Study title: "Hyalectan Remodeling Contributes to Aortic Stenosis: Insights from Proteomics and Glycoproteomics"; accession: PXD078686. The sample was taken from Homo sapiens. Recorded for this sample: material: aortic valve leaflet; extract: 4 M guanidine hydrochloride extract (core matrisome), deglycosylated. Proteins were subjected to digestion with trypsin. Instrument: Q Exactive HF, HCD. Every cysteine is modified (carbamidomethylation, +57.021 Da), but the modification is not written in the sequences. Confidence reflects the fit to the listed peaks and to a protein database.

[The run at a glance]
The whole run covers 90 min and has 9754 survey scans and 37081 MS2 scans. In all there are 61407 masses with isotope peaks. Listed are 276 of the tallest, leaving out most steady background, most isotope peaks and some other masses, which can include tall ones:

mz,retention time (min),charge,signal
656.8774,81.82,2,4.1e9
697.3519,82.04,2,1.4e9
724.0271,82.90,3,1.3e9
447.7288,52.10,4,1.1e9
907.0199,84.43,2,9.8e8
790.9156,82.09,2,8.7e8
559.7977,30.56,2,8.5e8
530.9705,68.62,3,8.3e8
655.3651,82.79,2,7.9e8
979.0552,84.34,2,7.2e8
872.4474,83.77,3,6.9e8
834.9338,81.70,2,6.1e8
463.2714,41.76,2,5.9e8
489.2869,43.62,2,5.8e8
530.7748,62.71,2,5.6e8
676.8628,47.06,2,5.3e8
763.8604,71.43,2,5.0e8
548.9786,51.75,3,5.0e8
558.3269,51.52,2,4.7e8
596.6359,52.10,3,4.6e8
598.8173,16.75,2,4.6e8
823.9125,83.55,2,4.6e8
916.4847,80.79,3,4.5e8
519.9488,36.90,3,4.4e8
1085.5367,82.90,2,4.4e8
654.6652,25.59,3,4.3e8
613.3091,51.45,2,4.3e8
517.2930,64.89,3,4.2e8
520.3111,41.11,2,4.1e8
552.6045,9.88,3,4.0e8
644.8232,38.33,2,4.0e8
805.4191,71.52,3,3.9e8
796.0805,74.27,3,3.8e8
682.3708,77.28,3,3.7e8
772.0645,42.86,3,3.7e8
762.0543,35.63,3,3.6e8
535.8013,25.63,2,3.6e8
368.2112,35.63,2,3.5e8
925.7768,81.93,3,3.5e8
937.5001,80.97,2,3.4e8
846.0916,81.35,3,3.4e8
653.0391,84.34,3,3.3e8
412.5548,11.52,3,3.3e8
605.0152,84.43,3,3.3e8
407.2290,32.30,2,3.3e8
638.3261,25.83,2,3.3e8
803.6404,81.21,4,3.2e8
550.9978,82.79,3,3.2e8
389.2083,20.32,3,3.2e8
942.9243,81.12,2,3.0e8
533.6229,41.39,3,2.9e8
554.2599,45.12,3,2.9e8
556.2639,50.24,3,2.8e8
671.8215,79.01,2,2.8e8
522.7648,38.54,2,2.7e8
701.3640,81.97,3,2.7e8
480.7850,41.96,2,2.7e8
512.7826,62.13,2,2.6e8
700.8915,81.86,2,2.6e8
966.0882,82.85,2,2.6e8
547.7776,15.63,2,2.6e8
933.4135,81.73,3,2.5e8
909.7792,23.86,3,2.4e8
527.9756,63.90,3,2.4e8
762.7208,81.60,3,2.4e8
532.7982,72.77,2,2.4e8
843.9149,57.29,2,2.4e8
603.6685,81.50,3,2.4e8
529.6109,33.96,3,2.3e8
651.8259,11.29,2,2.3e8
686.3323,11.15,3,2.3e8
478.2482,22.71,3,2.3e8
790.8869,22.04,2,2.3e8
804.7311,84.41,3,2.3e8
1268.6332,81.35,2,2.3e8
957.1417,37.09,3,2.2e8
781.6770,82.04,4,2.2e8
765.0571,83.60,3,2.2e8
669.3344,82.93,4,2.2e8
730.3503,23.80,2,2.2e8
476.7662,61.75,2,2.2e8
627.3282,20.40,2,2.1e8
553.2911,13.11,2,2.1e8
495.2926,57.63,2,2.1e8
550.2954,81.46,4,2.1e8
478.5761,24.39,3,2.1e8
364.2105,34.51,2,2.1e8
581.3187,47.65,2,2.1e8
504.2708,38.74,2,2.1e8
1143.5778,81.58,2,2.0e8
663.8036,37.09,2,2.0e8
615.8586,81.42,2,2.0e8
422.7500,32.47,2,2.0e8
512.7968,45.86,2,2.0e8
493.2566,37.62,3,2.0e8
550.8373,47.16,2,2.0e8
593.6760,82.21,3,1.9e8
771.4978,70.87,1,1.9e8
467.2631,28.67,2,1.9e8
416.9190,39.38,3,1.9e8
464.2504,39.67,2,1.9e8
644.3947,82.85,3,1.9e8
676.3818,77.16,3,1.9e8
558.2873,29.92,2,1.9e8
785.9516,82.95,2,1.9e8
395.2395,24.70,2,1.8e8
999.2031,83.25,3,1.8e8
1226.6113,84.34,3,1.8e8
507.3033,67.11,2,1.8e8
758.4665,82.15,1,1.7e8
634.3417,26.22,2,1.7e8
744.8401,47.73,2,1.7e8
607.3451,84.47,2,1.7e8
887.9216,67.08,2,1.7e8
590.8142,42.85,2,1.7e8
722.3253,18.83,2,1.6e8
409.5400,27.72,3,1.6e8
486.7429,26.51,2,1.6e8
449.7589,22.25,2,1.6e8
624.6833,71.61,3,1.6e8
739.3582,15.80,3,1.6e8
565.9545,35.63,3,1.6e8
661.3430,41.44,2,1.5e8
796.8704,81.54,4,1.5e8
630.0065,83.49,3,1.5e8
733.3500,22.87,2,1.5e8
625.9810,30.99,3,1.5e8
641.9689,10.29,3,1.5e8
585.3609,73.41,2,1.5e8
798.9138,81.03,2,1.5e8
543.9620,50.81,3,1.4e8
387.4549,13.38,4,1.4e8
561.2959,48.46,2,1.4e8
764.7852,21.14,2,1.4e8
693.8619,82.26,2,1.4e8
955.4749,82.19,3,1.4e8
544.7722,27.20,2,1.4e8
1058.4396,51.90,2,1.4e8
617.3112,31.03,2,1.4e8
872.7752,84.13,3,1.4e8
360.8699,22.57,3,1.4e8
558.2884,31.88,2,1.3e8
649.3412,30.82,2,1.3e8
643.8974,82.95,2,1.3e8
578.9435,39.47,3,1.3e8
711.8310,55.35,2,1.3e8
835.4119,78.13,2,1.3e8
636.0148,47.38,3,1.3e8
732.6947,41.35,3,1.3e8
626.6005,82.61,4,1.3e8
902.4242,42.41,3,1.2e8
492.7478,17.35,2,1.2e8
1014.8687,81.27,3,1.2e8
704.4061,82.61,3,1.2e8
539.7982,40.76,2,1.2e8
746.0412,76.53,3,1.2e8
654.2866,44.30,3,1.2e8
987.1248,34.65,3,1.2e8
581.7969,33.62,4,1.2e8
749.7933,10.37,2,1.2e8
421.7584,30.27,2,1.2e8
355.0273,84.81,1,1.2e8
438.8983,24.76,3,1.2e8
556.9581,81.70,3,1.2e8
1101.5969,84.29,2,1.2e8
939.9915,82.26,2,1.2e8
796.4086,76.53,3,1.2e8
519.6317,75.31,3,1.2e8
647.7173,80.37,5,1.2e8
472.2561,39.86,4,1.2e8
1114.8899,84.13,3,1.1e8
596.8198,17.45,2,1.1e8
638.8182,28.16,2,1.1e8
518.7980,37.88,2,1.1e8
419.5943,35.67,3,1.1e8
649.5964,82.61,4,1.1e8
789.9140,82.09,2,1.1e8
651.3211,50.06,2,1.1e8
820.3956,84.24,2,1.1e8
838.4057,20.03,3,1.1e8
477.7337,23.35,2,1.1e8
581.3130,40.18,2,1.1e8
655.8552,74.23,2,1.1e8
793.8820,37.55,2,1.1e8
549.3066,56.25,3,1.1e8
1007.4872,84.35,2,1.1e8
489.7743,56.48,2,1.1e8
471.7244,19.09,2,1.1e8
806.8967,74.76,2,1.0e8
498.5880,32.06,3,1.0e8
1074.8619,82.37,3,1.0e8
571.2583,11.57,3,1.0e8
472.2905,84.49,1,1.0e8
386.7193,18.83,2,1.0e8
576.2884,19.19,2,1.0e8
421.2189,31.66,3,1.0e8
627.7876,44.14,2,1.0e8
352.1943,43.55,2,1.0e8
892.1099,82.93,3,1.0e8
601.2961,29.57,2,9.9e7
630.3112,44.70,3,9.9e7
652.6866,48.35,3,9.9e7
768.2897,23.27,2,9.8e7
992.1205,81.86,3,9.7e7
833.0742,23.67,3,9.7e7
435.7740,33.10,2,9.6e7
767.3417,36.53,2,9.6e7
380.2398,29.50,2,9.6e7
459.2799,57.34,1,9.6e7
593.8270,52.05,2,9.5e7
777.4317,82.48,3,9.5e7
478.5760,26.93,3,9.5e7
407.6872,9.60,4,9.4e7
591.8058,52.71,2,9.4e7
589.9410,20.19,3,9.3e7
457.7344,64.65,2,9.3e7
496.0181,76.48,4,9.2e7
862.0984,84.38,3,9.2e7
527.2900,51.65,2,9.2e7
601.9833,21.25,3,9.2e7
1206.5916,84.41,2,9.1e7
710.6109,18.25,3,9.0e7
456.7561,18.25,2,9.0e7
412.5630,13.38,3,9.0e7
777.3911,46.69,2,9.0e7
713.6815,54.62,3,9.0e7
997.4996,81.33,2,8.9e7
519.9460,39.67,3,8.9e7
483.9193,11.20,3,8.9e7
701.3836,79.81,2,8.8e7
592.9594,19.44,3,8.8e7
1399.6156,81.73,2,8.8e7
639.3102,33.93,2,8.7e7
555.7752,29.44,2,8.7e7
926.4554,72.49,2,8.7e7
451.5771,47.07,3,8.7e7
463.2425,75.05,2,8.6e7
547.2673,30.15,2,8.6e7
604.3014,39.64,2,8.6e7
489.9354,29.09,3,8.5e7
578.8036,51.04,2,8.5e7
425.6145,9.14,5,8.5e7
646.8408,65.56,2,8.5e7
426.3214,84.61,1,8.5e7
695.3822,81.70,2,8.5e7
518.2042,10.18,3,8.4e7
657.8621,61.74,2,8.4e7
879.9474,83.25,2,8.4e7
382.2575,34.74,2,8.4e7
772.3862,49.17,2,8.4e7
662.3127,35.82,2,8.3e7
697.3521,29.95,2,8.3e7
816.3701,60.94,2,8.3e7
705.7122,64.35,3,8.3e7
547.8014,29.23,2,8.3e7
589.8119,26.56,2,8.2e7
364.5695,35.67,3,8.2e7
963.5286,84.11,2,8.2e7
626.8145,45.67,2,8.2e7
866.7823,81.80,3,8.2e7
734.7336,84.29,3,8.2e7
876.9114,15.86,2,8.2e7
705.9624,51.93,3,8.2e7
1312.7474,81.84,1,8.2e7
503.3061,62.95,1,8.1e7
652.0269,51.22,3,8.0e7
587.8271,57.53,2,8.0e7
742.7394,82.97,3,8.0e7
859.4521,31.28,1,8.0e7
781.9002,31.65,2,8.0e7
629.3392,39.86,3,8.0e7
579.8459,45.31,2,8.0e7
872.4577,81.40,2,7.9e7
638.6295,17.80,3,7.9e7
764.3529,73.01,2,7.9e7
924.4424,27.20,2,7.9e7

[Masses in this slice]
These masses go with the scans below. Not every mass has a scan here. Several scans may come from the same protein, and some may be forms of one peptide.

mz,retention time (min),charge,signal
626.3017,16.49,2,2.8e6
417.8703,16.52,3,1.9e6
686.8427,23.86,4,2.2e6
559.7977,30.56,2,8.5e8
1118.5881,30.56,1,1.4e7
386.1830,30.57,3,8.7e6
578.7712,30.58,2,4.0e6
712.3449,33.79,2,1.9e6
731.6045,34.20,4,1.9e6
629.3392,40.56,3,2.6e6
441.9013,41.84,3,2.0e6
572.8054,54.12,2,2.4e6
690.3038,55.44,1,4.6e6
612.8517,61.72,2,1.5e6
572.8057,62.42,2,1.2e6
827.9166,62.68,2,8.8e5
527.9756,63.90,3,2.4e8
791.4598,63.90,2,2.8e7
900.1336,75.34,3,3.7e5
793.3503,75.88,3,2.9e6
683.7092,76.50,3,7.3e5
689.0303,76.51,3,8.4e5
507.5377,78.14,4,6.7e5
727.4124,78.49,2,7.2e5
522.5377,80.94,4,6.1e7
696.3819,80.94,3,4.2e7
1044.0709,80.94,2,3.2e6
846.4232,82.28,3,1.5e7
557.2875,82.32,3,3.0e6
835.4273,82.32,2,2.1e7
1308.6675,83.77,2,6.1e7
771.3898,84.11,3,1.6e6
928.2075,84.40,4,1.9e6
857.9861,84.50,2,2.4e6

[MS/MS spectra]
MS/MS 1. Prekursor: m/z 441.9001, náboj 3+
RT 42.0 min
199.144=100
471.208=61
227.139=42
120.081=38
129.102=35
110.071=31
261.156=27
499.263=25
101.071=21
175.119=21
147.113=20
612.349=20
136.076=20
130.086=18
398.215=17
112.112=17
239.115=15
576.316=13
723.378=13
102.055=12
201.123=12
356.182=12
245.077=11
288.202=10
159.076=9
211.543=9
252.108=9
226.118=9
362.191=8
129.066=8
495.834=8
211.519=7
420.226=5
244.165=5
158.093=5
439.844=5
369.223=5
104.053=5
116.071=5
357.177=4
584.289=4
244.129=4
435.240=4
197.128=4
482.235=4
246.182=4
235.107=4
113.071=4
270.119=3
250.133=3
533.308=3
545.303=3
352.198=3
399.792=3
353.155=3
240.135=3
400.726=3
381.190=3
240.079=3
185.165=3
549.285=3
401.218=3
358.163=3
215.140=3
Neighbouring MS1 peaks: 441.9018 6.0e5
Proposed sequence: (+26.02)-SLEDLQLTHNK
Confidence in the match: 0.90
Source protein: Lumican (LUM, P51884)
Fragment assignments: 199.144 a2, 471.208 b4, 227.139 b2, 129.102 y1-H2O, 110.071 imm H, 261.156 y2, 499.263 y4, 101.071 imm Q, 147.113 y1, 612.349 y5, 130.086 y1-NH3, 398.215 y3, 239.115 int TH, 723.378 y6-NH3, 102.055 imm E, 356.182 b3, 245.077 int ED, 252.108 int HN, 362.191 y6-NH3²⁺, 357.177 int DLQ, 584.289 b5, 244.129 y2-NH3, 197.128 int LT-H2O, 482.235 y4-NH3, 250.133 y4²⁺, 352.198 int LTH, 353.155 int THN, 381.190 y3-NH3, 549.285 y9²⁺, 358.163 int LED, 215.140 int LT

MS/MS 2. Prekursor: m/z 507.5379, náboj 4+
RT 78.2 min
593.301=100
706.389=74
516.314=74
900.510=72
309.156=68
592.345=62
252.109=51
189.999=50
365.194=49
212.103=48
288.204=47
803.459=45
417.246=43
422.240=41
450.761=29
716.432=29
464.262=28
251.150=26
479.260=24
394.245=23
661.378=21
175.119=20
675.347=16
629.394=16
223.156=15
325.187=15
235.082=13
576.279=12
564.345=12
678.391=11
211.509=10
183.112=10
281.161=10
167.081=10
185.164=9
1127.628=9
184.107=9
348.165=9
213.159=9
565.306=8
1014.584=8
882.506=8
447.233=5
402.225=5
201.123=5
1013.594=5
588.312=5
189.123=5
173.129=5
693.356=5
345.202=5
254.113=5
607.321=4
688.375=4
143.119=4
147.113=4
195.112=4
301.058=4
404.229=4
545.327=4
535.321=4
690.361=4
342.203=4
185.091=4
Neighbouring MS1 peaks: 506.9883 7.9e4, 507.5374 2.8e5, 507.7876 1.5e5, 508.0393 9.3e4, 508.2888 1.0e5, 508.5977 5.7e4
Proposed sequence: NHLVEIPPNLPSSLVELR
Confidence in the match: 0.99
Source protein: Biglycan (BGN, P21810)
Fragment assignments: 593.301 b5, 706.389 b6, 516.314 y4, 309.156 int PPN, 252.109 b2, 365.194 b3, 212.103 int PN, 288.204 y2, 803.459 y7, 417.246 y3, 422.240 int IPPN, 450.761 y8²⁺, 716.432 y6, 464.262 b4, 251.150 int HL, 479.260 int HLVE, 661.378 y12²⁺, 175.119 y1, 629.394 y5, 223.156 int HL-CO, 325.187 int PNL, 235.082 b2-NH3, 576.279 b5-NH3, 678.391 a6, 183.112 int SL-H2O, 167.081 int PS-H2O, 185.164 int LV-CO, 1127.628 b10, 184.107 int PN-CO, 348.165 b3-NH3, 213.159 int LV, 565.306 a5, 882.506 y8-H2O, 447.233 b4-NH3, 402.225 b7²⁺, 201.123 int SL, 1013.594 y9, 173.129 int SL-CO, 688.375 b6-H2O, 195.112 int PP, 342.203 int LVE, 185.091 int PS

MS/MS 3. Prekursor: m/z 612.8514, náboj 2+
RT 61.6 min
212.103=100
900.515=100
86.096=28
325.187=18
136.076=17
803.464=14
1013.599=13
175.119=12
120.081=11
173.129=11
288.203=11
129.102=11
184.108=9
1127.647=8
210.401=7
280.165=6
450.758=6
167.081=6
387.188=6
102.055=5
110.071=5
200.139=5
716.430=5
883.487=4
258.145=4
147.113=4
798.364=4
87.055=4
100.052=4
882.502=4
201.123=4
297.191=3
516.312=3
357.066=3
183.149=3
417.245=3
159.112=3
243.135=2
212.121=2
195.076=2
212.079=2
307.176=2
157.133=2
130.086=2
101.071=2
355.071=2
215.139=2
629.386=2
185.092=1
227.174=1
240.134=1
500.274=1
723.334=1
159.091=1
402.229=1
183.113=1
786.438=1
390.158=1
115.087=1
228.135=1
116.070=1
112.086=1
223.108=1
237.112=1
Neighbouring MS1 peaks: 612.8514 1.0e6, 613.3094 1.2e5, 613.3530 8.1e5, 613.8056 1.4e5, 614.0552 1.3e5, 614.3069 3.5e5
Compared with scan 2, the neutral mass is about 802.43 Da lighter. Shared peaks include scan 2's y1, y2, y3, y4, y6, y7, y8²⁺ and y9. Shifted by that mass: that scan's b10 to 325.187 (b3 here).
Proposed sequence: PNLPSSLVELR
Confidence in the match: 0.99
Source protein: Biglycan (BGN, P21810)
Fragment assignments: 212.103 b2, 900.515 y8, 86.096 imm L/I, 325.187 b3, 803.464 y7, 1013.599 y9, 175.119 y1, 173.129 int SL-CO, 288.203 y2, 184.108 a2, 1127.647 y10, 450.758 y8²⁺, 167.081 int PS-H2O, 102.055 imm E, 200.139 int NL-CO, 716.430 y6, 883.487 y8-NH3, 87.055 imm N, 882.502 y8-H2O, 201.123 int SL, 297.191 a3, 516.312 y4, 417.245 y3, 243.135 int EL, 195.076 b2-NH3, 307.176 b3-H2O, 215.139 int EL-CO, 185.092 int PS, 183.113 int SL-H2O, 786.438 y7-NH3, 228.135 int NL, 112.086 imm R-NH3

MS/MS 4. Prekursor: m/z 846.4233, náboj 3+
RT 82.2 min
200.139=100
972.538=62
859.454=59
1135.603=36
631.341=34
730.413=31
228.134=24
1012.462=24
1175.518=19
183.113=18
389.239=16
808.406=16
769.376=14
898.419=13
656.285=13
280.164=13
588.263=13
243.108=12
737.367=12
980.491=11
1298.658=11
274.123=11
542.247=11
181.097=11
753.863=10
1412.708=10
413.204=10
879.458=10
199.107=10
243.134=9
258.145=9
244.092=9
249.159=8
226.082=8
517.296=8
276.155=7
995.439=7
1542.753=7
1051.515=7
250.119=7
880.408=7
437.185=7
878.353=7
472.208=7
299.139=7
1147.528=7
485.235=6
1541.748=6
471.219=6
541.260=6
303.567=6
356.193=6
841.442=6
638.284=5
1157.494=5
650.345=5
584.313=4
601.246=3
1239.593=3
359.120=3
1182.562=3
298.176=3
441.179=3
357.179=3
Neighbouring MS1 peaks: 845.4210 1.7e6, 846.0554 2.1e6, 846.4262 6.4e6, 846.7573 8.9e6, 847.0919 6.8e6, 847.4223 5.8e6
Proposed sequence: NIPTVN(+0.98)ENLENYYLEVNQLEK
Confidence in the match: 0.45
Alternatives: NIPTVNENLENYYLEVNQLEK via the M+1 peak (confidence 0.35)
Source protein: Lumican (LUM, P51884), if the peptide is right
Fragment assignments, assuming the first: 200.139 a2, 972.538 y8, 859.454 y7, 1135.603 y9, 631.341 y5, 730.413 y6, 228.134 b2, 389.239 y3, 808.406 y20³⁺, 769.376 b7, 656.285 int PTVN(+0.98)EN, 280.164 int PTV-H2O, 243.108 int NQ, 1298.658 y10, 542.247 int PTVN(+0.98)E, 181.097 int PT-H2O, 1412.708 y11, 413.204 int PTVN(+0.98), 199.107 int PT, 243.134 int LE, 258.145 y2-H2O, 244.092 int EN, 226.082 int EN-H2O, 517.296 y4, 276.155 y2, 1542.753 y12 iso1, 485.235 int NQLE, 1541.748 y12, 471.219 int NLEN, 356.193 int NQL, 841.442 y7-H2O, 1239.593 b11, 359.120 int N(+0.98)EN, 298.176 int PTV, 441.179 int NYY, 357.179 int ENL

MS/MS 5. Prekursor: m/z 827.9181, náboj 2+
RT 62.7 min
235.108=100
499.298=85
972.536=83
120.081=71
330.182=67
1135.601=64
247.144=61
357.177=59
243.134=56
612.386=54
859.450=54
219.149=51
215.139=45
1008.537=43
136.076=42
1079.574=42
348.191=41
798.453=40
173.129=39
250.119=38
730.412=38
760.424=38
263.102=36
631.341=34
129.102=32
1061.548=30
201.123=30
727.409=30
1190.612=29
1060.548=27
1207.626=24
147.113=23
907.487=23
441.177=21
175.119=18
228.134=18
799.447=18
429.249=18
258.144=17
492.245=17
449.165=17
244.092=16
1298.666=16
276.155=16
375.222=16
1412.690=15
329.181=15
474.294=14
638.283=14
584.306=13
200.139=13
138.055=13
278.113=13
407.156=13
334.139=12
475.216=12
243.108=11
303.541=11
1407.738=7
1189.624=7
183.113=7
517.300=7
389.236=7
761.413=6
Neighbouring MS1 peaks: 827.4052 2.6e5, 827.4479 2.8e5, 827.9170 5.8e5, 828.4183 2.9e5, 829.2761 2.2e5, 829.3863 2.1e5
Proposed sequence: LENYYLEVNQLEK
Confidence in the match: 0.99
Source protein: Lumican (LUM, P51884)
Fragment assignments: 972.536 y8, 1135.601 y9, 357.177 b3, 243.134 b2, 859.450 y7, 215.139 a2, 136.076 imm Y, 730.412 y6, 631.341 y5, 129.102 y1-H2O, 147.113 y1, 441.177 int NYY, 258.144 y2-H2O, 1298.666 y10, 276.155 y2, 329.181 a3, 407.156 int ENY, 517.300 y4, 389.236 y3

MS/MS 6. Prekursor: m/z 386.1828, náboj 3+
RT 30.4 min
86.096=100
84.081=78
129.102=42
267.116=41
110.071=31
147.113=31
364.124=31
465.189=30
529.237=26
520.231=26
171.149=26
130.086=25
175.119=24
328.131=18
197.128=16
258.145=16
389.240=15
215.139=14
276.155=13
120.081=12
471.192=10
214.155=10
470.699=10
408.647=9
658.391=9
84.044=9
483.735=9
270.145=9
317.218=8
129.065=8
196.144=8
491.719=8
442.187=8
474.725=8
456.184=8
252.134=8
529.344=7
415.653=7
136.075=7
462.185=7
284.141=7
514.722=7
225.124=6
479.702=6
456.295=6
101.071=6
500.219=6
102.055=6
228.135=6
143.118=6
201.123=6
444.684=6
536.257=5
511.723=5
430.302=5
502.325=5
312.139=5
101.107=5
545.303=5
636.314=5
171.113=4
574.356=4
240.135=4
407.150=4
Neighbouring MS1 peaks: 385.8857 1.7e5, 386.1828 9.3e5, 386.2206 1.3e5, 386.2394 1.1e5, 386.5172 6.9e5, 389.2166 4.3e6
Proposed sequence: VVQCSDLGLK plus a calcium ion in place of two protons (+37.947 Da), site not determined
Confidence in the match: 0.90
Source protein: Biglycan (BGN, P21810)
Fragment assignments: 86.096 imm L/I, 84.081 imm K-NH3, 129.102 y1-H2O, 147.113 y1, 529.237 y9²⁺, 520.231 y9-H2O²⁺, 171.149 a2, 130.086 y1-NH3, 471.192 y8-NH3²⁺, 470.699 y8-H2O²⁺, 84.044 imm Q-NH3, 317.218 y3, 479.702 y8²⁺, 101.071 imm Q, 430.302 y4, 101.107 imm K

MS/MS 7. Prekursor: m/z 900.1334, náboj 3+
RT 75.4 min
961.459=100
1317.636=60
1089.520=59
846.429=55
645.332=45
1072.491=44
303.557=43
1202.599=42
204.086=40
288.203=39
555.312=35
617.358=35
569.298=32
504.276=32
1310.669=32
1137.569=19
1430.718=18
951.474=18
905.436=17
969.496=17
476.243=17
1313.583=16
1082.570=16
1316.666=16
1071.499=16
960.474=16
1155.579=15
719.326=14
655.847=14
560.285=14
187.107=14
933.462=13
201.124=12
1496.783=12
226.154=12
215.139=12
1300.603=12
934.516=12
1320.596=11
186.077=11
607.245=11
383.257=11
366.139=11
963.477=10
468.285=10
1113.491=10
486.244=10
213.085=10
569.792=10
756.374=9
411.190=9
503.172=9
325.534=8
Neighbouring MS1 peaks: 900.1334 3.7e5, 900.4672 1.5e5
Proposed sequence: SVPKEISPDTTLLDLQN(+0.98)NDISELR
Confidence in the match: 0.85
Source protein: Biglycan (BGN, P21810)
Fragment assignments: 961.459 y8, 1317.636 y11, 1089.520 y9, 846.429 y7, 1072.491 y9-NH3, 1202.599 y10, 288.203 y2, 555.312 int PKEIS, 617.358 y5, 569.298 b11-H2O²⁺, 504.276 y4, 1137.569 b11-H2O, 1430.718 y12, 1071.499 y9-H2O, 1155.579 b11, 187.107 b2, 201.124 int IS, 1496.783 b14, 226.154 int PK, 215.139 int TL, 1300.603 y11-NH3, 213.085 int PD

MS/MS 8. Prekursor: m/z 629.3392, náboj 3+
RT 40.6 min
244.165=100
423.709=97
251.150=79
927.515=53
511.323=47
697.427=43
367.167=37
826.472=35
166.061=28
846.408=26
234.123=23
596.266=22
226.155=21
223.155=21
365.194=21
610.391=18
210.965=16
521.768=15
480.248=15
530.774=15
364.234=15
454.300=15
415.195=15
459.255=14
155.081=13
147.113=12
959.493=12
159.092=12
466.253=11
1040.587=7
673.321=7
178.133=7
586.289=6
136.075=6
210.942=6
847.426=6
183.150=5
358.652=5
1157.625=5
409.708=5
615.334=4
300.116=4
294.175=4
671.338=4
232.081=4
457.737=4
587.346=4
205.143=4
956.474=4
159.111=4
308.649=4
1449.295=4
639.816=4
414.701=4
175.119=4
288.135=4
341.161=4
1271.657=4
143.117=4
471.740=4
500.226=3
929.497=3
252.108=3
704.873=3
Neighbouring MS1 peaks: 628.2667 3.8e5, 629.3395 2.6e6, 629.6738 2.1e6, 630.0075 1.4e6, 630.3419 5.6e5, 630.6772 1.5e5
Proposed sequence: LHINHNN(+0.98)LTESVGPLPK via the M+2 peak
Confidence in the match: 0.70
Alternatives: LHINHN(+0.98)NLTESVGPLPK via the M+2 peak (confidence 0.15)
Source protein: Lumican (LUM, P51884)
Fragment assignments, assuming the first: 244.165 y2, 251.150 b2, 927.515 y9, 511.323 y5, 697.427 y7, 826.472 y8, 226.155 y2-H2O, 223.155 a2, 365.194 b6²⁺, 610.391 y6, 364.234 b3, 454.300 y4, 155.081 int GP, 147.113 y1, 1040.587 y10, 615.334 b5, 252.108 int NH

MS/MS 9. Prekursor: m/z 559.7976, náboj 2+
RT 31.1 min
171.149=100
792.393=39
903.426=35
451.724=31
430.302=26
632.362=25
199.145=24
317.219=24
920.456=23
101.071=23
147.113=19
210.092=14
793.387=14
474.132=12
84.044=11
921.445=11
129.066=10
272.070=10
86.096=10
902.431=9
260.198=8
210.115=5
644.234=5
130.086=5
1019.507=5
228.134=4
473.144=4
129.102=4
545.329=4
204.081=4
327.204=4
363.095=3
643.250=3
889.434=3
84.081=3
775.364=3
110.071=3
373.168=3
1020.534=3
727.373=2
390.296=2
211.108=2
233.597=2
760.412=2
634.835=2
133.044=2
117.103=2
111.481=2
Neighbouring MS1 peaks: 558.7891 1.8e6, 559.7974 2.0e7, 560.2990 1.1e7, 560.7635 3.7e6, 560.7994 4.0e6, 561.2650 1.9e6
Compared with scan 6, this peptide measures about 37.95 Da lighter. The peaks in common include that scan's y1, y3 and y4.
Proposed sequence: VVQCSDLGLK
Confidence in the match: 0.99
Source protein: Biglycan (BGN, P21810)
Fragment assignments: 171.149 a2, 792.393 y7, 903.426 y8-NH3, 451.724 y8-H2O²⁺, 430.302 y4, 632.362 y6, 199.145 b2, 317.219 y3, 920.456 y8, 101.071 imm Q, 147.113 y1, 84.044 imm Q-NH3, 86.096 imm L/I, 260.198 y2, 130.086 y1-NH3, 228.134 int VQ, 129.102 y1-H2O, 545.329 y5, 327.204 b3, 363.095 int CSD, 84.081 imm K-NH3, 775.364 y7-NH3, 133.044 imm C(cam)

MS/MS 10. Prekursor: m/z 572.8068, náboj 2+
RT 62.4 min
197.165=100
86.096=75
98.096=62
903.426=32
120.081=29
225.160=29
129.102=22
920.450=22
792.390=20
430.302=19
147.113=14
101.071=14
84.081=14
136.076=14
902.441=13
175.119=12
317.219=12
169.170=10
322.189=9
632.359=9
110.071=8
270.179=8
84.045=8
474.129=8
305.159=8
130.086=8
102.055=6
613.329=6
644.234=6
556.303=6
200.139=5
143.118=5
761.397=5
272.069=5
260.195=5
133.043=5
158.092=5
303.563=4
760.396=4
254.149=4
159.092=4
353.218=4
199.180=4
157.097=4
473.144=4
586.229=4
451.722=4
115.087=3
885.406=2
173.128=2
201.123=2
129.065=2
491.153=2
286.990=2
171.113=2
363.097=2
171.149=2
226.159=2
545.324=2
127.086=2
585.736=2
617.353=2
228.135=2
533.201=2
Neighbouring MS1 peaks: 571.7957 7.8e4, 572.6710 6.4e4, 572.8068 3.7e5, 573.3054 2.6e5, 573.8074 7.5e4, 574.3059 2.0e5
Against scan 9, this peptide measures about 26.02 Da heavier. Recurring here: that scan's y1, y2, y3, y4, y5, y6, y7 and y8. Shifted by that mass: scan 9's b2 to 225.160, b3 to 353.218.
Proposed sequence: (+26.02)-VVQCSDLGLK
Confidence in the match: 0.85
Source protein: Biglycan (BGN, P21810)
Fragment assignments: 197.165 a2, 86.096 imm L/I, 98.096 a1, 903.426 y8-NH3, 225.160 b2, 129.102 y1-H2O, 920.450 y8, 792.390 y7, 430.302 y4, 147.113 y1, 101.071 imm Q, 84.081 imm K-NH3, 902.441 y8-H2O, 317.219 y3, 632.359 y6, 84.045 imm Q-NH3, 130.086 y1-NH3, 200.139 int VQ-CO, 143.118 int LG-CO, 260.195 y2, 133.043 imm C(cam), 353.218 b3, 451.722 y8-H2O²⁺, 885.406 b8, 491.153 int QCSD, 171.113 int LG, 363.097 int CSD, 545.324 y5, 228.135 int VQ

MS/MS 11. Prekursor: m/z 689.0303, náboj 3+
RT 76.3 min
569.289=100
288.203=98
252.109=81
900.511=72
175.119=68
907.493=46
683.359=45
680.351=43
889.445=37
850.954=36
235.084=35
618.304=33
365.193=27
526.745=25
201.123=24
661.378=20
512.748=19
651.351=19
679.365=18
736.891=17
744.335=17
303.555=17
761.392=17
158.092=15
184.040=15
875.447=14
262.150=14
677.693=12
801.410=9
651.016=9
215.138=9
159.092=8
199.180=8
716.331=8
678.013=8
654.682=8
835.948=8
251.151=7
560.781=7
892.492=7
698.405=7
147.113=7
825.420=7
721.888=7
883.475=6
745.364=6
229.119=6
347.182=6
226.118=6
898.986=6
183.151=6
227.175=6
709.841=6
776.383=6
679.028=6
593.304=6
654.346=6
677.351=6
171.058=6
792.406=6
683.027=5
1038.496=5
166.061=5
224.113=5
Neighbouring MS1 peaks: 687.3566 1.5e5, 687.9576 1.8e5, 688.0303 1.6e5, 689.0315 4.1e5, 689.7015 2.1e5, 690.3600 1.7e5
Proposed sequence: unknown

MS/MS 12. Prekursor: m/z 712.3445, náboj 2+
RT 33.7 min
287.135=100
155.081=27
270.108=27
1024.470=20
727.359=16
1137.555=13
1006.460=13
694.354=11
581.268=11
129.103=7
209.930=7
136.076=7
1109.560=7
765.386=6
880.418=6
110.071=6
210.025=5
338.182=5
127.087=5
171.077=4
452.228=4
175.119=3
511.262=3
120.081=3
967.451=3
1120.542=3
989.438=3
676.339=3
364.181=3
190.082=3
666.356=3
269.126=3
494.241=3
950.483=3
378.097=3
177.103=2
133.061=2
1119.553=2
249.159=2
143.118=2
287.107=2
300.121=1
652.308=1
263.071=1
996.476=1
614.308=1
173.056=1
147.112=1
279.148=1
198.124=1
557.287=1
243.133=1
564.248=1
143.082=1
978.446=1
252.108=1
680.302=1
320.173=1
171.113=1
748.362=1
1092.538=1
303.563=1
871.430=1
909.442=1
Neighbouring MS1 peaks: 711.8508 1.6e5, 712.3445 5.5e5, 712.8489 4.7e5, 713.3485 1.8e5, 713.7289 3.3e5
Proposed sequence: LSHNELADSGIPGN
Confidence in the match: 0.99
Source protein: Lumican (LUM, P51884)
Fragment assignments: 287.135 y3, 155.081 int PG, 270.108 y3-NH3, 1024.470 b10, 1137.555 b11, 1006.460 b10-H2O, 694.354 b6, 581.268 b5, 1109.560 a11, 765.386 b7, 880.418 b8, 110.071 imm H, 338.182 b3, 127.087 int PG-CO, 452.228 b4, 967.451 b9, 676.339 b6-H2O, 190.082 y2, 666.356 a6, 269.126 y3-H2O, 133.061 y1, 1119.553 b11-H2O, 143.118 int GI-CO, 996.476 a10, 173.056 y2-NH3, 243.133 int EL, 252.108 int HN, 320.173 b3-H2O, 171.113 int GI, 748.362 b7-NH3

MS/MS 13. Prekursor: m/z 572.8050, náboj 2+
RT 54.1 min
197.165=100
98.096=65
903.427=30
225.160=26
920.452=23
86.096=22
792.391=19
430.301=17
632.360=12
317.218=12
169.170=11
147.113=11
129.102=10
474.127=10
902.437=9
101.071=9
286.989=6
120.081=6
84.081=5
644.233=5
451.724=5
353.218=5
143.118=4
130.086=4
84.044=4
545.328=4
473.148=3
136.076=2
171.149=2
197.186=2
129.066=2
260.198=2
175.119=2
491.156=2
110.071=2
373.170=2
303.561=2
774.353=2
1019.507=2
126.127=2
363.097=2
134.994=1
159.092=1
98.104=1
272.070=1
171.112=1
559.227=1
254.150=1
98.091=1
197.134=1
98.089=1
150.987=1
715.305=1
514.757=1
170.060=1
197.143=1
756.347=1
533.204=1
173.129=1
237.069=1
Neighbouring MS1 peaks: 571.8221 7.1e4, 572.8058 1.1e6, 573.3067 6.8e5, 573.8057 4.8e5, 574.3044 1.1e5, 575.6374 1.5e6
The same precursor as scan 10, but 8 min earlier. Shared peaks include scan 10's y1, y2, y3, y4, y5, y6, y7 and y8.
Proposed sequence: (+26.02)-VVQCSDLGLK
Confidence in the match: 0.85
Source protein: Biglycan (BGN, P21810)
Fragment assignments: 197.165 a2, 98.096 a1, 903.427 y8-NH3, 225.160 b2, 920.452 y8, 86.096 imm L/I, 792.391 y7, 430.301 y4, 632.360 y6, 317.218 y3, 147.113 y1, 129.102 y1-H2O, 902.437 y8-H2O, 101.071 imm Q, 84.081 imm K-NH3, 451.724 y8-H2O²⁺, 353.218 b3, 143.118 int LG-CO, 130.086 y1-NH3, 84.044 imm Q-NH3, 545.328 y5, 260.198 y2, 491.156 int QCSD, 373.170 int SDLG, 363.097 int CSD, 171.112 int LG, 715.305 b6

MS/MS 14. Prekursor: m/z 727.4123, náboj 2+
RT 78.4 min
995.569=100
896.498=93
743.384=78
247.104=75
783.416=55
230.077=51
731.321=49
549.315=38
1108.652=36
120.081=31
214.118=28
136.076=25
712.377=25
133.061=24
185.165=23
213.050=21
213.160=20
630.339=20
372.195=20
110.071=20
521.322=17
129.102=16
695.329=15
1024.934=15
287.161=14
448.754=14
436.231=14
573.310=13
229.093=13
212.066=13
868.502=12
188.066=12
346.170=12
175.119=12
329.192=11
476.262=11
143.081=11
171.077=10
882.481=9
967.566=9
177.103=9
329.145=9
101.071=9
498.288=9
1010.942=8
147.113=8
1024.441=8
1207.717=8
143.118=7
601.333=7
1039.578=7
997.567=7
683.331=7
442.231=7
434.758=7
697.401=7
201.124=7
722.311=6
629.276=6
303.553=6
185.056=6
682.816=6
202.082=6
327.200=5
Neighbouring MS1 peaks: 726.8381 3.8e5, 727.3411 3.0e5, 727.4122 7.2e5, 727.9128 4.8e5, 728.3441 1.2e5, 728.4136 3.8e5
Proposed sequence: GLQHLYALVLVNN
Confidence in the match: 0.99
Source protein: Biglycan (BGN, P21810)
Fragment assignments: 995.569 b9, 896.498 b8, 247.104 y2, 783.416 b7, 230.077 y2-NH3, 549.315 b5, 1108.652 b10, 214.118 int VN, 136.076 imm Y, 712.377 b6, 133.061 y1, 185.165 int LV-CO, 213.160 int LV, 110.071 imm H, 521.322 a5, 448.754 b8²⁺, 436.231 b4, 229.093 y2-H2O, 868.502 a8, 346.170 y3, 967.566 a9, 329.145 y3-NH3, 101.071 imm Q, 498.288 b9²⁺, 1207.717 b11, 143.118 a2, 442.231 y4-NH3, 327.200 int LVN

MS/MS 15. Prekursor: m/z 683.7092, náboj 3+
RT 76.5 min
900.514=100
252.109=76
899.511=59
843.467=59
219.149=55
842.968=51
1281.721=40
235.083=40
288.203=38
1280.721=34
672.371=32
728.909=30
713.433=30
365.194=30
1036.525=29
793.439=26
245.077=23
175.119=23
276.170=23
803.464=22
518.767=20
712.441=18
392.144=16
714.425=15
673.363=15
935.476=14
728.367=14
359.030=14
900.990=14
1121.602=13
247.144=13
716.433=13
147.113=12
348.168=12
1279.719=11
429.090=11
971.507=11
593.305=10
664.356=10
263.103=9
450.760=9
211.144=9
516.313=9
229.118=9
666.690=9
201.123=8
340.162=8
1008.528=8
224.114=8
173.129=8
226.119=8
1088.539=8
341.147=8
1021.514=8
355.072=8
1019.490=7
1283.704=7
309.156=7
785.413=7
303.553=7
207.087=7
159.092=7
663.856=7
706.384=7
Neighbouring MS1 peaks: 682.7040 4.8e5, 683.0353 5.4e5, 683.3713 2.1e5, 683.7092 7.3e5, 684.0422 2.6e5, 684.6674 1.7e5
Proposed sequence: no reliable match

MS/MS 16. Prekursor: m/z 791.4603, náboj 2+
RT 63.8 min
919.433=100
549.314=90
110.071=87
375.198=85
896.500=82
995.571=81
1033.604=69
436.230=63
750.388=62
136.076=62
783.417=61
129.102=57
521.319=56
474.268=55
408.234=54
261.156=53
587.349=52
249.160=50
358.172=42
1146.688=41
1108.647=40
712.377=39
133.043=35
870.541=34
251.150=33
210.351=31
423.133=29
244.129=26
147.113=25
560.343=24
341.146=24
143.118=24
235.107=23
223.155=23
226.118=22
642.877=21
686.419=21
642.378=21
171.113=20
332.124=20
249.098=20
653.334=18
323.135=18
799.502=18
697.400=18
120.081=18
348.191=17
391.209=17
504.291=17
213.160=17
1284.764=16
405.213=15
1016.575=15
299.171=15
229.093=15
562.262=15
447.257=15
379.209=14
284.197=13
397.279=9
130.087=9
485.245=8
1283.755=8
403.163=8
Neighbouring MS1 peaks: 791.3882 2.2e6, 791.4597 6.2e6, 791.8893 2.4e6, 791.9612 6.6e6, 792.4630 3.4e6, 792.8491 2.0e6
Against scan 14, the neutral mass is about 128.10 Da heavier. Shared peaks include scan 14's b4, b5, b6, b7, b8, b9 and b10. Shifted by that mass: that scan's y1 to 261.156 (y2 here), y2 to 375.198 (y3 here), y3 to 474.268 (y4 here).
Proposed sequence: GLQHLYALVLVNNK
Confidence in the match: 0.99
Source protein: Biglycan (BGN, P21810)
Fragment assignments: 549.314 b5, 110.071 imm H, 375.198 y3, 896.500 b8, 995.571 b9, 1033.604 y9, 436.230 b4, 136.076 imm Y, 783.417 b7, 129.102 y1-H2O, 521.319 a5, 474.268 y4, 408.234 a4, 261.156 y2, 587.349 y5, 358.172 y3-NH3, 1146.688 y10, 1108.647 b10, 712.377 b6, 870.541 y8, 251.150 int HL, 244.129 y2-NH3, 147.113 y1, 143.118 a2, 235.107 int YA, 223.155 int HL-CO, 642.877 y11²⁺ iso1, 686.419 y6, 642.378 y11²⁺, 171.113 b2, 799.502 y7, 348.191 int LYA, 213.160 int LV, 1016.575 y9-NH3, 299.171 b3, 229.093 int NN, 447.257 int YALV, 379.209 int LQH, 284.197 int ALV, 397.279 int ALVL, 130.087 y1-NH3, 1283.755 y11

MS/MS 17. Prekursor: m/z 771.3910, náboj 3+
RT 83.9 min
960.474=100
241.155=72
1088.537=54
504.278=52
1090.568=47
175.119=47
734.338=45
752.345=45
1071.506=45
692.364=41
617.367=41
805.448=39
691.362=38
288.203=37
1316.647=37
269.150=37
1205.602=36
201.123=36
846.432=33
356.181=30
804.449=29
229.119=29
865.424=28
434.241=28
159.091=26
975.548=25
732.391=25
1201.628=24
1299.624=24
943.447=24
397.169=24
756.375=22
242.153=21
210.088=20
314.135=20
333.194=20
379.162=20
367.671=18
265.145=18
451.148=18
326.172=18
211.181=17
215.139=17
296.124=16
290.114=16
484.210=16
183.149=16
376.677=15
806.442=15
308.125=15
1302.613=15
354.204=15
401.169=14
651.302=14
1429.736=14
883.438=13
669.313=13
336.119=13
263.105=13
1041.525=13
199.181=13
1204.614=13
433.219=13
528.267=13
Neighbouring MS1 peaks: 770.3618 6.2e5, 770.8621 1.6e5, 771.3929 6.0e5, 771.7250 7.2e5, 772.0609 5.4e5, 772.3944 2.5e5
Against scan 7, this peptide measures about 386.23 Da lighter. Recurring here: scan 7's y2, y4, y5 and y7.
Proposed sequence: (+26.02)-EISPDTTLLDLQNNDISELR
Confidence in the match: 0.80
Source protein: Biglycan (BGN, P21810), if the peptide is right
Fragment assignments: 960.474 y8, 241.155 a2, 1088.537 y9, 504.278 y4, 175.119 y1, 752.345 b7-H2O, 1071.506 y9-NH3, 617.367 y5, 288.203 y2, 1316.647 y11, 269.150 b2, 201.123 int IS, 846.432 y7, 356.181 b3, 229.119 int LD, 865.424 b8-H2O, 732.391 y6, 1201.628 y10, 1299.624 y11-NH3, 943.447 y8-NH3, 314.135 int PDT, 215.139 int TL, 296.124 int PDT-H2O, 401.169 int SPDT, 651.302 b6-H2O, 1429.736 y12, 883.438 b8, 669.313 b6, 528.267 int PDTTL

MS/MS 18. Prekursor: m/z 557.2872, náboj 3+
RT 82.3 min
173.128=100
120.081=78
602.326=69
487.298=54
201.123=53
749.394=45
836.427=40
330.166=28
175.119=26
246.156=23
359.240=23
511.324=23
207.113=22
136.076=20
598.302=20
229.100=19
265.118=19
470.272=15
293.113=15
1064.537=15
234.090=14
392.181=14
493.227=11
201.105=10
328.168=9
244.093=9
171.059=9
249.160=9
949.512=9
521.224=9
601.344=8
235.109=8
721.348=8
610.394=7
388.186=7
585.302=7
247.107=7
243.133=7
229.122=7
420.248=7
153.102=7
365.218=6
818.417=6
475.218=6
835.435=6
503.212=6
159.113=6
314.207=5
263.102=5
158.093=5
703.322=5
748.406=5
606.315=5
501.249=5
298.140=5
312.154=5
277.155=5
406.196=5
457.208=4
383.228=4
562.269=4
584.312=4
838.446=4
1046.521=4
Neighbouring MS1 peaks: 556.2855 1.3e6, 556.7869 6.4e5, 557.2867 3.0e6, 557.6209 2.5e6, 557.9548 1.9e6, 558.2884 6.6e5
Proposed sequence: SLEYLDLSFN(+0.98)QIAR
Confidence in the match: 0.99
Source protein: Lumican (LUM, P51884)
Fragment assignments: 173.128 a2, 120.081 imm F, 602.326 y5, 487.298 y4, 201.123 b2, 749.394 y6, 836.427 y7, 330.166 b3, 175.119 y1, 246.156 y2, 359.240 y3, 207.113 int SF-CO, 136.076 imm Y, 265.118 int EY-CO, 470.272 y4-NH3, 293.113 int EY, 1064.537 y9, 392.181 int YLD, 493.227 b4, 244.093 int N(+0.98)Q, 249.160 int YL-CO, 949.512 y8, 521.224 int EYLD, 235.109 int SF, 388.186 int LEY-H2O, 585.302 y5-NH3, 243.133 int LE, 818.417 y7-H2O, 475.218 b4-H2O, 263.102 int FN(+0.98), 158.093 y1-NH3, 606.315 b5, 312.154 b3-H2O, 277.155 int YL, 406.196 int LEY, 1046.521 y9-H2O

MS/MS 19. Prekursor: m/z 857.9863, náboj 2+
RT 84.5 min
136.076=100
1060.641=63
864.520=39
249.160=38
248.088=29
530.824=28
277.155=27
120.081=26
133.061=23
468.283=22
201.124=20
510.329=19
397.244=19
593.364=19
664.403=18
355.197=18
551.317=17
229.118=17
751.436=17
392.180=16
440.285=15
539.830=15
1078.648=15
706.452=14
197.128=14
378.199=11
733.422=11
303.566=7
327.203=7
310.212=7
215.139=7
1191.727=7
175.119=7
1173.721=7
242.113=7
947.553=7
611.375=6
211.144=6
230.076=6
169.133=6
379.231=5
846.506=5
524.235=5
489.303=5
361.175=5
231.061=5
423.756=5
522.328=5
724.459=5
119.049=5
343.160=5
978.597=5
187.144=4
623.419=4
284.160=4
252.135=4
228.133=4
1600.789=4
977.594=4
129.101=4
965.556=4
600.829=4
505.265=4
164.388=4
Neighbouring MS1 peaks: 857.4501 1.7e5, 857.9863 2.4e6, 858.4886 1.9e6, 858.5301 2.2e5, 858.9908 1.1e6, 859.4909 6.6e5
Proposed sequence: LPSGLPVSLLTLYLDN
Confidence in the match: 0.99
Source protein: Lumican (LUM, P51884)
Fragment assignments: 136.076 imm Y, 1060.641 b11-H2O, 864.520 b9, 249.160 int LY-CO, 248.088 y2, 277.155 int LY, 133.061 y1, 468.283 b5, 201.124 int SL, 510.329 int PVSLL, 397.244 int LPVS, 664.403 b7, 355.197 b4, 551.317 int PSGLPV, 229.118 int LD, 751.436 b8, 392.180 int YLD, 440.285 a5, 1078.648 b11, 197.128 int PV, 378.199 int TLY, 733.422 b8-H2O, 327.203 a4, 310.212 int LPV, 215.139 int LT, 1191.727 b12, 1173.721 b12-H2O, 242.113 int PSG, 611.375 int PVSLLT, 211.144 b2, 230.076 y2-H2O, 169.133 int PV-CO, 846.506 b9-H2O, 524.235 y4, 361.175 y3, 231.061 y2-NH3, 343.160 y3-H2O, 978.597 b10 iso1, 187.144 int LT-CO, 284.160 int PVS, 977.594 b10, 505.265 int LYLD

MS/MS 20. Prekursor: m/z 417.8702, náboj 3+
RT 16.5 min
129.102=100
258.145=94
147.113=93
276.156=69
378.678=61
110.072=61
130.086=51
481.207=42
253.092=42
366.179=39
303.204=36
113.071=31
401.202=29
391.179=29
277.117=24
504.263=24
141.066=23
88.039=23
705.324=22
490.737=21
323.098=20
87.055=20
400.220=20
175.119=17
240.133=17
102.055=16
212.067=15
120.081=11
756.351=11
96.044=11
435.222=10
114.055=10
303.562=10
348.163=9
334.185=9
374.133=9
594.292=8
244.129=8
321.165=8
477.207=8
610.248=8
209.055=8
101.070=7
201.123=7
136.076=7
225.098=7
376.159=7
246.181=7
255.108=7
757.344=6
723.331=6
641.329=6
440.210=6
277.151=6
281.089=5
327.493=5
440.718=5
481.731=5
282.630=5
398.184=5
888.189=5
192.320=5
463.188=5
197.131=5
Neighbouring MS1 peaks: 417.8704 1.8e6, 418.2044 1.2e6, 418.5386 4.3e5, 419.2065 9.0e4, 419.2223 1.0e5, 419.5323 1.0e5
Proposed sequence: (+26.02)-NNQIDHIDEK
Confidence in the match: 0.90
Source protein: Lumican (LUM, P51884)
Fragment assignments: 129.102 y1-H2O, 258.145 y2-H2O, 147.113 y1, 276.156 y2, 378.678 y6²⁺, 110.072 imm H, 130.086 y1-NH3, 481.207 int DHID, 253.092 int DH, 366.179 int IDH, 113.071 a1, 391.179 y3, 504.263 y4, 141.066 b1, 88.039 imm D, 490.737 y8-NH3²⁺, 87.055 imm N, 102.055 imm E, 756.351 y6, 435.222 y7²⁺, 321.165 y5²⁺, 101.070 imm Q, 225.098 int DH-CO, 255.108 b2, 641.329 y5

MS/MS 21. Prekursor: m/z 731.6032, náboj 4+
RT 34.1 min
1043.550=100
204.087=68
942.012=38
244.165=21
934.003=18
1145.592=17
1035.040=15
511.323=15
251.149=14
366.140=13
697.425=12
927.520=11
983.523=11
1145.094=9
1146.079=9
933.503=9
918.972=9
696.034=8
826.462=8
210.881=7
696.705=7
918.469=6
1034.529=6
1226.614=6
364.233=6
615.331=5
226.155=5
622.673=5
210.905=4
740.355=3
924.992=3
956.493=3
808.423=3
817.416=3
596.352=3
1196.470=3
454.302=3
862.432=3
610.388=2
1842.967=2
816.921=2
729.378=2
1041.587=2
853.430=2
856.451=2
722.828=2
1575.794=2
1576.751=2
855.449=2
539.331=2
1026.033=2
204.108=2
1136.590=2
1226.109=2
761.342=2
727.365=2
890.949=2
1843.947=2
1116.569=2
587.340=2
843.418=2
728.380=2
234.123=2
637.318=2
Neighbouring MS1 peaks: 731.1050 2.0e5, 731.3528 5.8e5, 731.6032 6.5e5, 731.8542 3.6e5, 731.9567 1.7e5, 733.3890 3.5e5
Proposed sequence: LHINHNN(+1038.38)LTESVGPLPK via the M+2 peak
Confidence in the match: 0.90
Source protein: Lumican (LUM, P51884)
Fragment assignments: 1043.550 Y1²⁺, 204.087 ox HexNAc, 942.012 Y0²⁺, 244.165 y2, 1145.592 Y2²⁺ iso1, 511.323 y5, 251.149 b2, 366.140 ox HexHexNAc, 697.425 y7, 927.520 y9, 1145.094 Y2²⁺, 696.034 Y1³⁺, 826.462 y8, 1226.614 Y3²⁺ iso1, 364.233 b3, 615.331 b5, 226.155 y2-H2O, 956.493 b8, 808.423 y15-NH3²⁺, 454.302 y4, 610.388 y6, 729.378 b6, 1226.109 Y3²⁺, 1116.569 Y1+Fuc²⁺, 587.340 a5, 843.418 b7, 637.318 b11²⁺

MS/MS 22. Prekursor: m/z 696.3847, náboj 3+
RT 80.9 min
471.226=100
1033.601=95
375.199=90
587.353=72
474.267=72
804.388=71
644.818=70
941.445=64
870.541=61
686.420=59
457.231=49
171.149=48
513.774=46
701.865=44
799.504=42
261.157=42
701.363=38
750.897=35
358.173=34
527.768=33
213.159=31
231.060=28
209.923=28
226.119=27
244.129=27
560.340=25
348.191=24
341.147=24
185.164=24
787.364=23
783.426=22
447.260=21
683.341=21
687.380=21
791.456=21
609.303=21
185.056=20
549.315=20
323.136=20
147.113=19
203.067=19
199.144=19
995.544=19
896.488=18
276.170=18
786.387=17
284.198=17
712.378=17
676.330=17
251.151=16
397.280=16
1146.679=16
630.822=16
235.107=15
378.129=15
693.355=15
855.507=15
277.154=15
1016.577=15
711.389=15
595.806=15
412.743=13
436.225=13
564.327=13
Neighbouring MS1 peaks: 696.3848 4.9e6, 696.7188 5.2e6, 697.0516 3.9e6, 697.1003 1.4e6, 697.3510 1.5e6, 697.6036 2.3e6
Against scan 16, this peptide measures about 505.23 Da heavier. The peaks in common include scan 16's y3, y4, y5, y6, y7, y8, y9 and y10. Moved by the same mass: scan 16's b2 to 676.330 (b6 here), b3 to 804.388 (b7 here), b4 to 941.445 (b8 here).
Proposed sequence: DDFKGLQHLYALVLVNNK
Confidence in the match: 0.99
Source protein: Biglycan (BGN, P21810)
Fragment assignments: 471.226 b8²⁺, 1033.601 y9, 375.199 y3, 587.353 y5, 474.267 y4, 804.388 b7, 644.818 b11²⁺, 941.445 b8, 870.541 y8, 686.420 y6, 701.865 b12²⁺ iso1, 799.504 y7, 261.157 y2, 701.363 b12²⁺, 750.897 b13²⁺, 358.173 y3-NH3, 527.768 b9²⁺, 213.159 int LV, 231.060 b2, 244.129 y2-NH3, 348.191 int LYA, 185.164 int LV-CO, 787.364 b7-NH3, 447.260 int YALV, 791.456 y14²⁺, 609.303 b10²⁺, 147.113 y1, 203.067 a2, 276.170 int FK, 786.387 b7-H2O, 284.198 int ALV, 676.330 b6, 251.151 int HL, 397.280 int ALVL, 1146.679 y10, 235.107 int YA, 378.129 b3, 855.507 y15²⁺, 277.154 int LY, 1016.577 y9-NH3

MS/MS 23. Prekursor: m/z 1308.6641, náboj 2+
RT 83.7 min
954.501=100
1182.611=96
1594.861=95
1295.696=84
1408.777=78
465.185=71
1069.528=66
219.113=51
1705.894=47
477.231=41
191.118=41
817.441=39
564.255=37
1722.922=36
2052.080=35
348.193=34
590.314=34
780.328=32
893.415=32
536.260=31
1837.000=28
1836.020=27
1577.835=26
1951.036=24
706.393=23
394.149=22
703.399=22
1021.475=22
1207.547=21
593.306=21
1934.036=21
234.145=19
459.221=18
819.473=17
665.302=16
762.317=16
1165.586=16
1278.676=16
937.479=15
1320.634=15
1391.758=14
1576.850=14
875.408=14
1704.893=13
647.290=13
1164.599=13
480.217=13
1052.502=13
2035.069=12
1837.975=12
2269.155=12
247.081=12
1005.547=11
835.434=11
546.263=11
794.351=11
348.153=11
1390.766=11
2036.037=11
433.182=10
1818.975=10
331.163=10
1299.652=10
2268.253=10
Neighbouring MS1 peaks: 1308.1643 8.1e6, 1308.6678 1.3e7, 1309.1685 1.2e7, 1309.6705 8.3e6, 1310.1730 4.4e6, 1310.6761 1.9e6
Proposed sequence: unassigned

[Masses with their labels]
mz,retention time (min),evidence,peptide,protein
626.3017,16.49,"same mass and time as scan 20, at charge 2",(+26.02)-NNQIDHIDEK,LUM
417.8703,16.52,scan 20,(+26.02)-NNQIDHIDEK,LUM
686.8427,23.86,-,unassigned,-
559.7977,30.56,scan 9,VVQCSDLGLK,BGN
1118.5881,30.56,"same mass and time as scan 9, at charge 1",VVQCSDLGLK,BGN
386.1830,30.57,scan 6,"VVQCSDLGLK and a calcium ion in place of two protons (+37.947 Da), position not fixed by the fragments",BGN
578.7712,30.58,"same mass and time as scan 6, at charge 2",VVQCSDLGLK with a calcium ion in place of two protons (+37.947 Da); the site is not settled,BGN
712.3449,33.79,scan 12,LSHNELADSGIPGN,LUM
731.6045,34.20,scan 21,LHINHNN(+1038.38)LTESVGPLPK via the M+2 peak,LUM
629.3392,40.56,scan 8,LHINHNN(+0.98)LTESVGPLPK via the M+2 peak (uncertain),LUM
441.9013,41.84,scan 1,(+26.02)-SLEDLQLTHNK,LUM
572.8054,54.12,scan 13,(+26.02)-VVQCSDLGLK,BGN
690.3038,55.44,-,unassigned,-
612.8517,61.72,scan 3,PNLPSSLVELR,BGN
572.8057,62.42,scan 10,(+26.02)-VVQCSDLGLK,BGN
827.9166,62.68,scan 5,LENYYLEVNQLEK,LUM
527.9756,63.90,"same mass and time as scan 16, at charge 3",GLQHLYALVLVNNK,BGN
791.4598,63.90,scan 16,GLQHLYALVLVNNK,BGN
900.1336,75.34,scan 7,SVPKEISPDTTLLDLQN(+0.98)NDISELR,BGN
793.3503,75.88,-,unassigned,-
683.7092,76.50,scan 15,unassigned,-
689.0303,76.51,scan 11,unassigned,-
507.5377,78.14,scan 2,NHLVEIPPNLPSSLVELR,BGN
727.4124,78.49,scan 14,GLQHLYALVLVNN,BGN
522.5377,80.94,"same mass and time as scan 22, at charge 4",DDFKGLQHLYALVLVNNK,BGN
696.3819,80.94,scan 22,DDFKGLQHLYALVLVNNK,BGN
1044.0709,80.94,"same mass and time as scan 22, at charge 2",DDFKGLQHLYALVLVNNK,BGN
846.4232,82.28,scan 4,NIPTVN(+0.98)ENLENYYLEVNQLEK (only a guess),"LUM, if the peptide is right"
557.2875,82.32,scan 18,SLEYLDLSFN(+0.98)QIAR,LUM
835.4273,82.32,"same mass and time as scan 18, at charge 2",SLEYLDLSFN(+0.98)QIAR,LUM
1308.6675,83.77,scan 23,unassigned,-
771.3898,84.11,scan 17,(+26.02)-EISPDTTLLDLQNNDISELR (uncertain),"BGN, if the peptide is right"
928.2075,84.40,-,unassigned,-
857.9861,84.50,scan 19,LPSGLPVSLLTLYLDN,LUM

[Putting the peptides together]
- Scans 1, 5, 8, 12, 18, 19, 20 and 21: 7 peptides of Lumican (LUM, P51884). These scans cover residues 75-84, 121-148, 185-214, 236-249 and 276-288 of its 338 residues. Scan 4 may belong here too.
- Scans 2, 3, 6, 7, 9, 10, 13, 14, 16 and 22: 7 peptides of Biglycan (BGN, P21810). These scans cover residues 73-106, 108-125 and 148-165 of its 368 residues. Scan 17 may belong here too.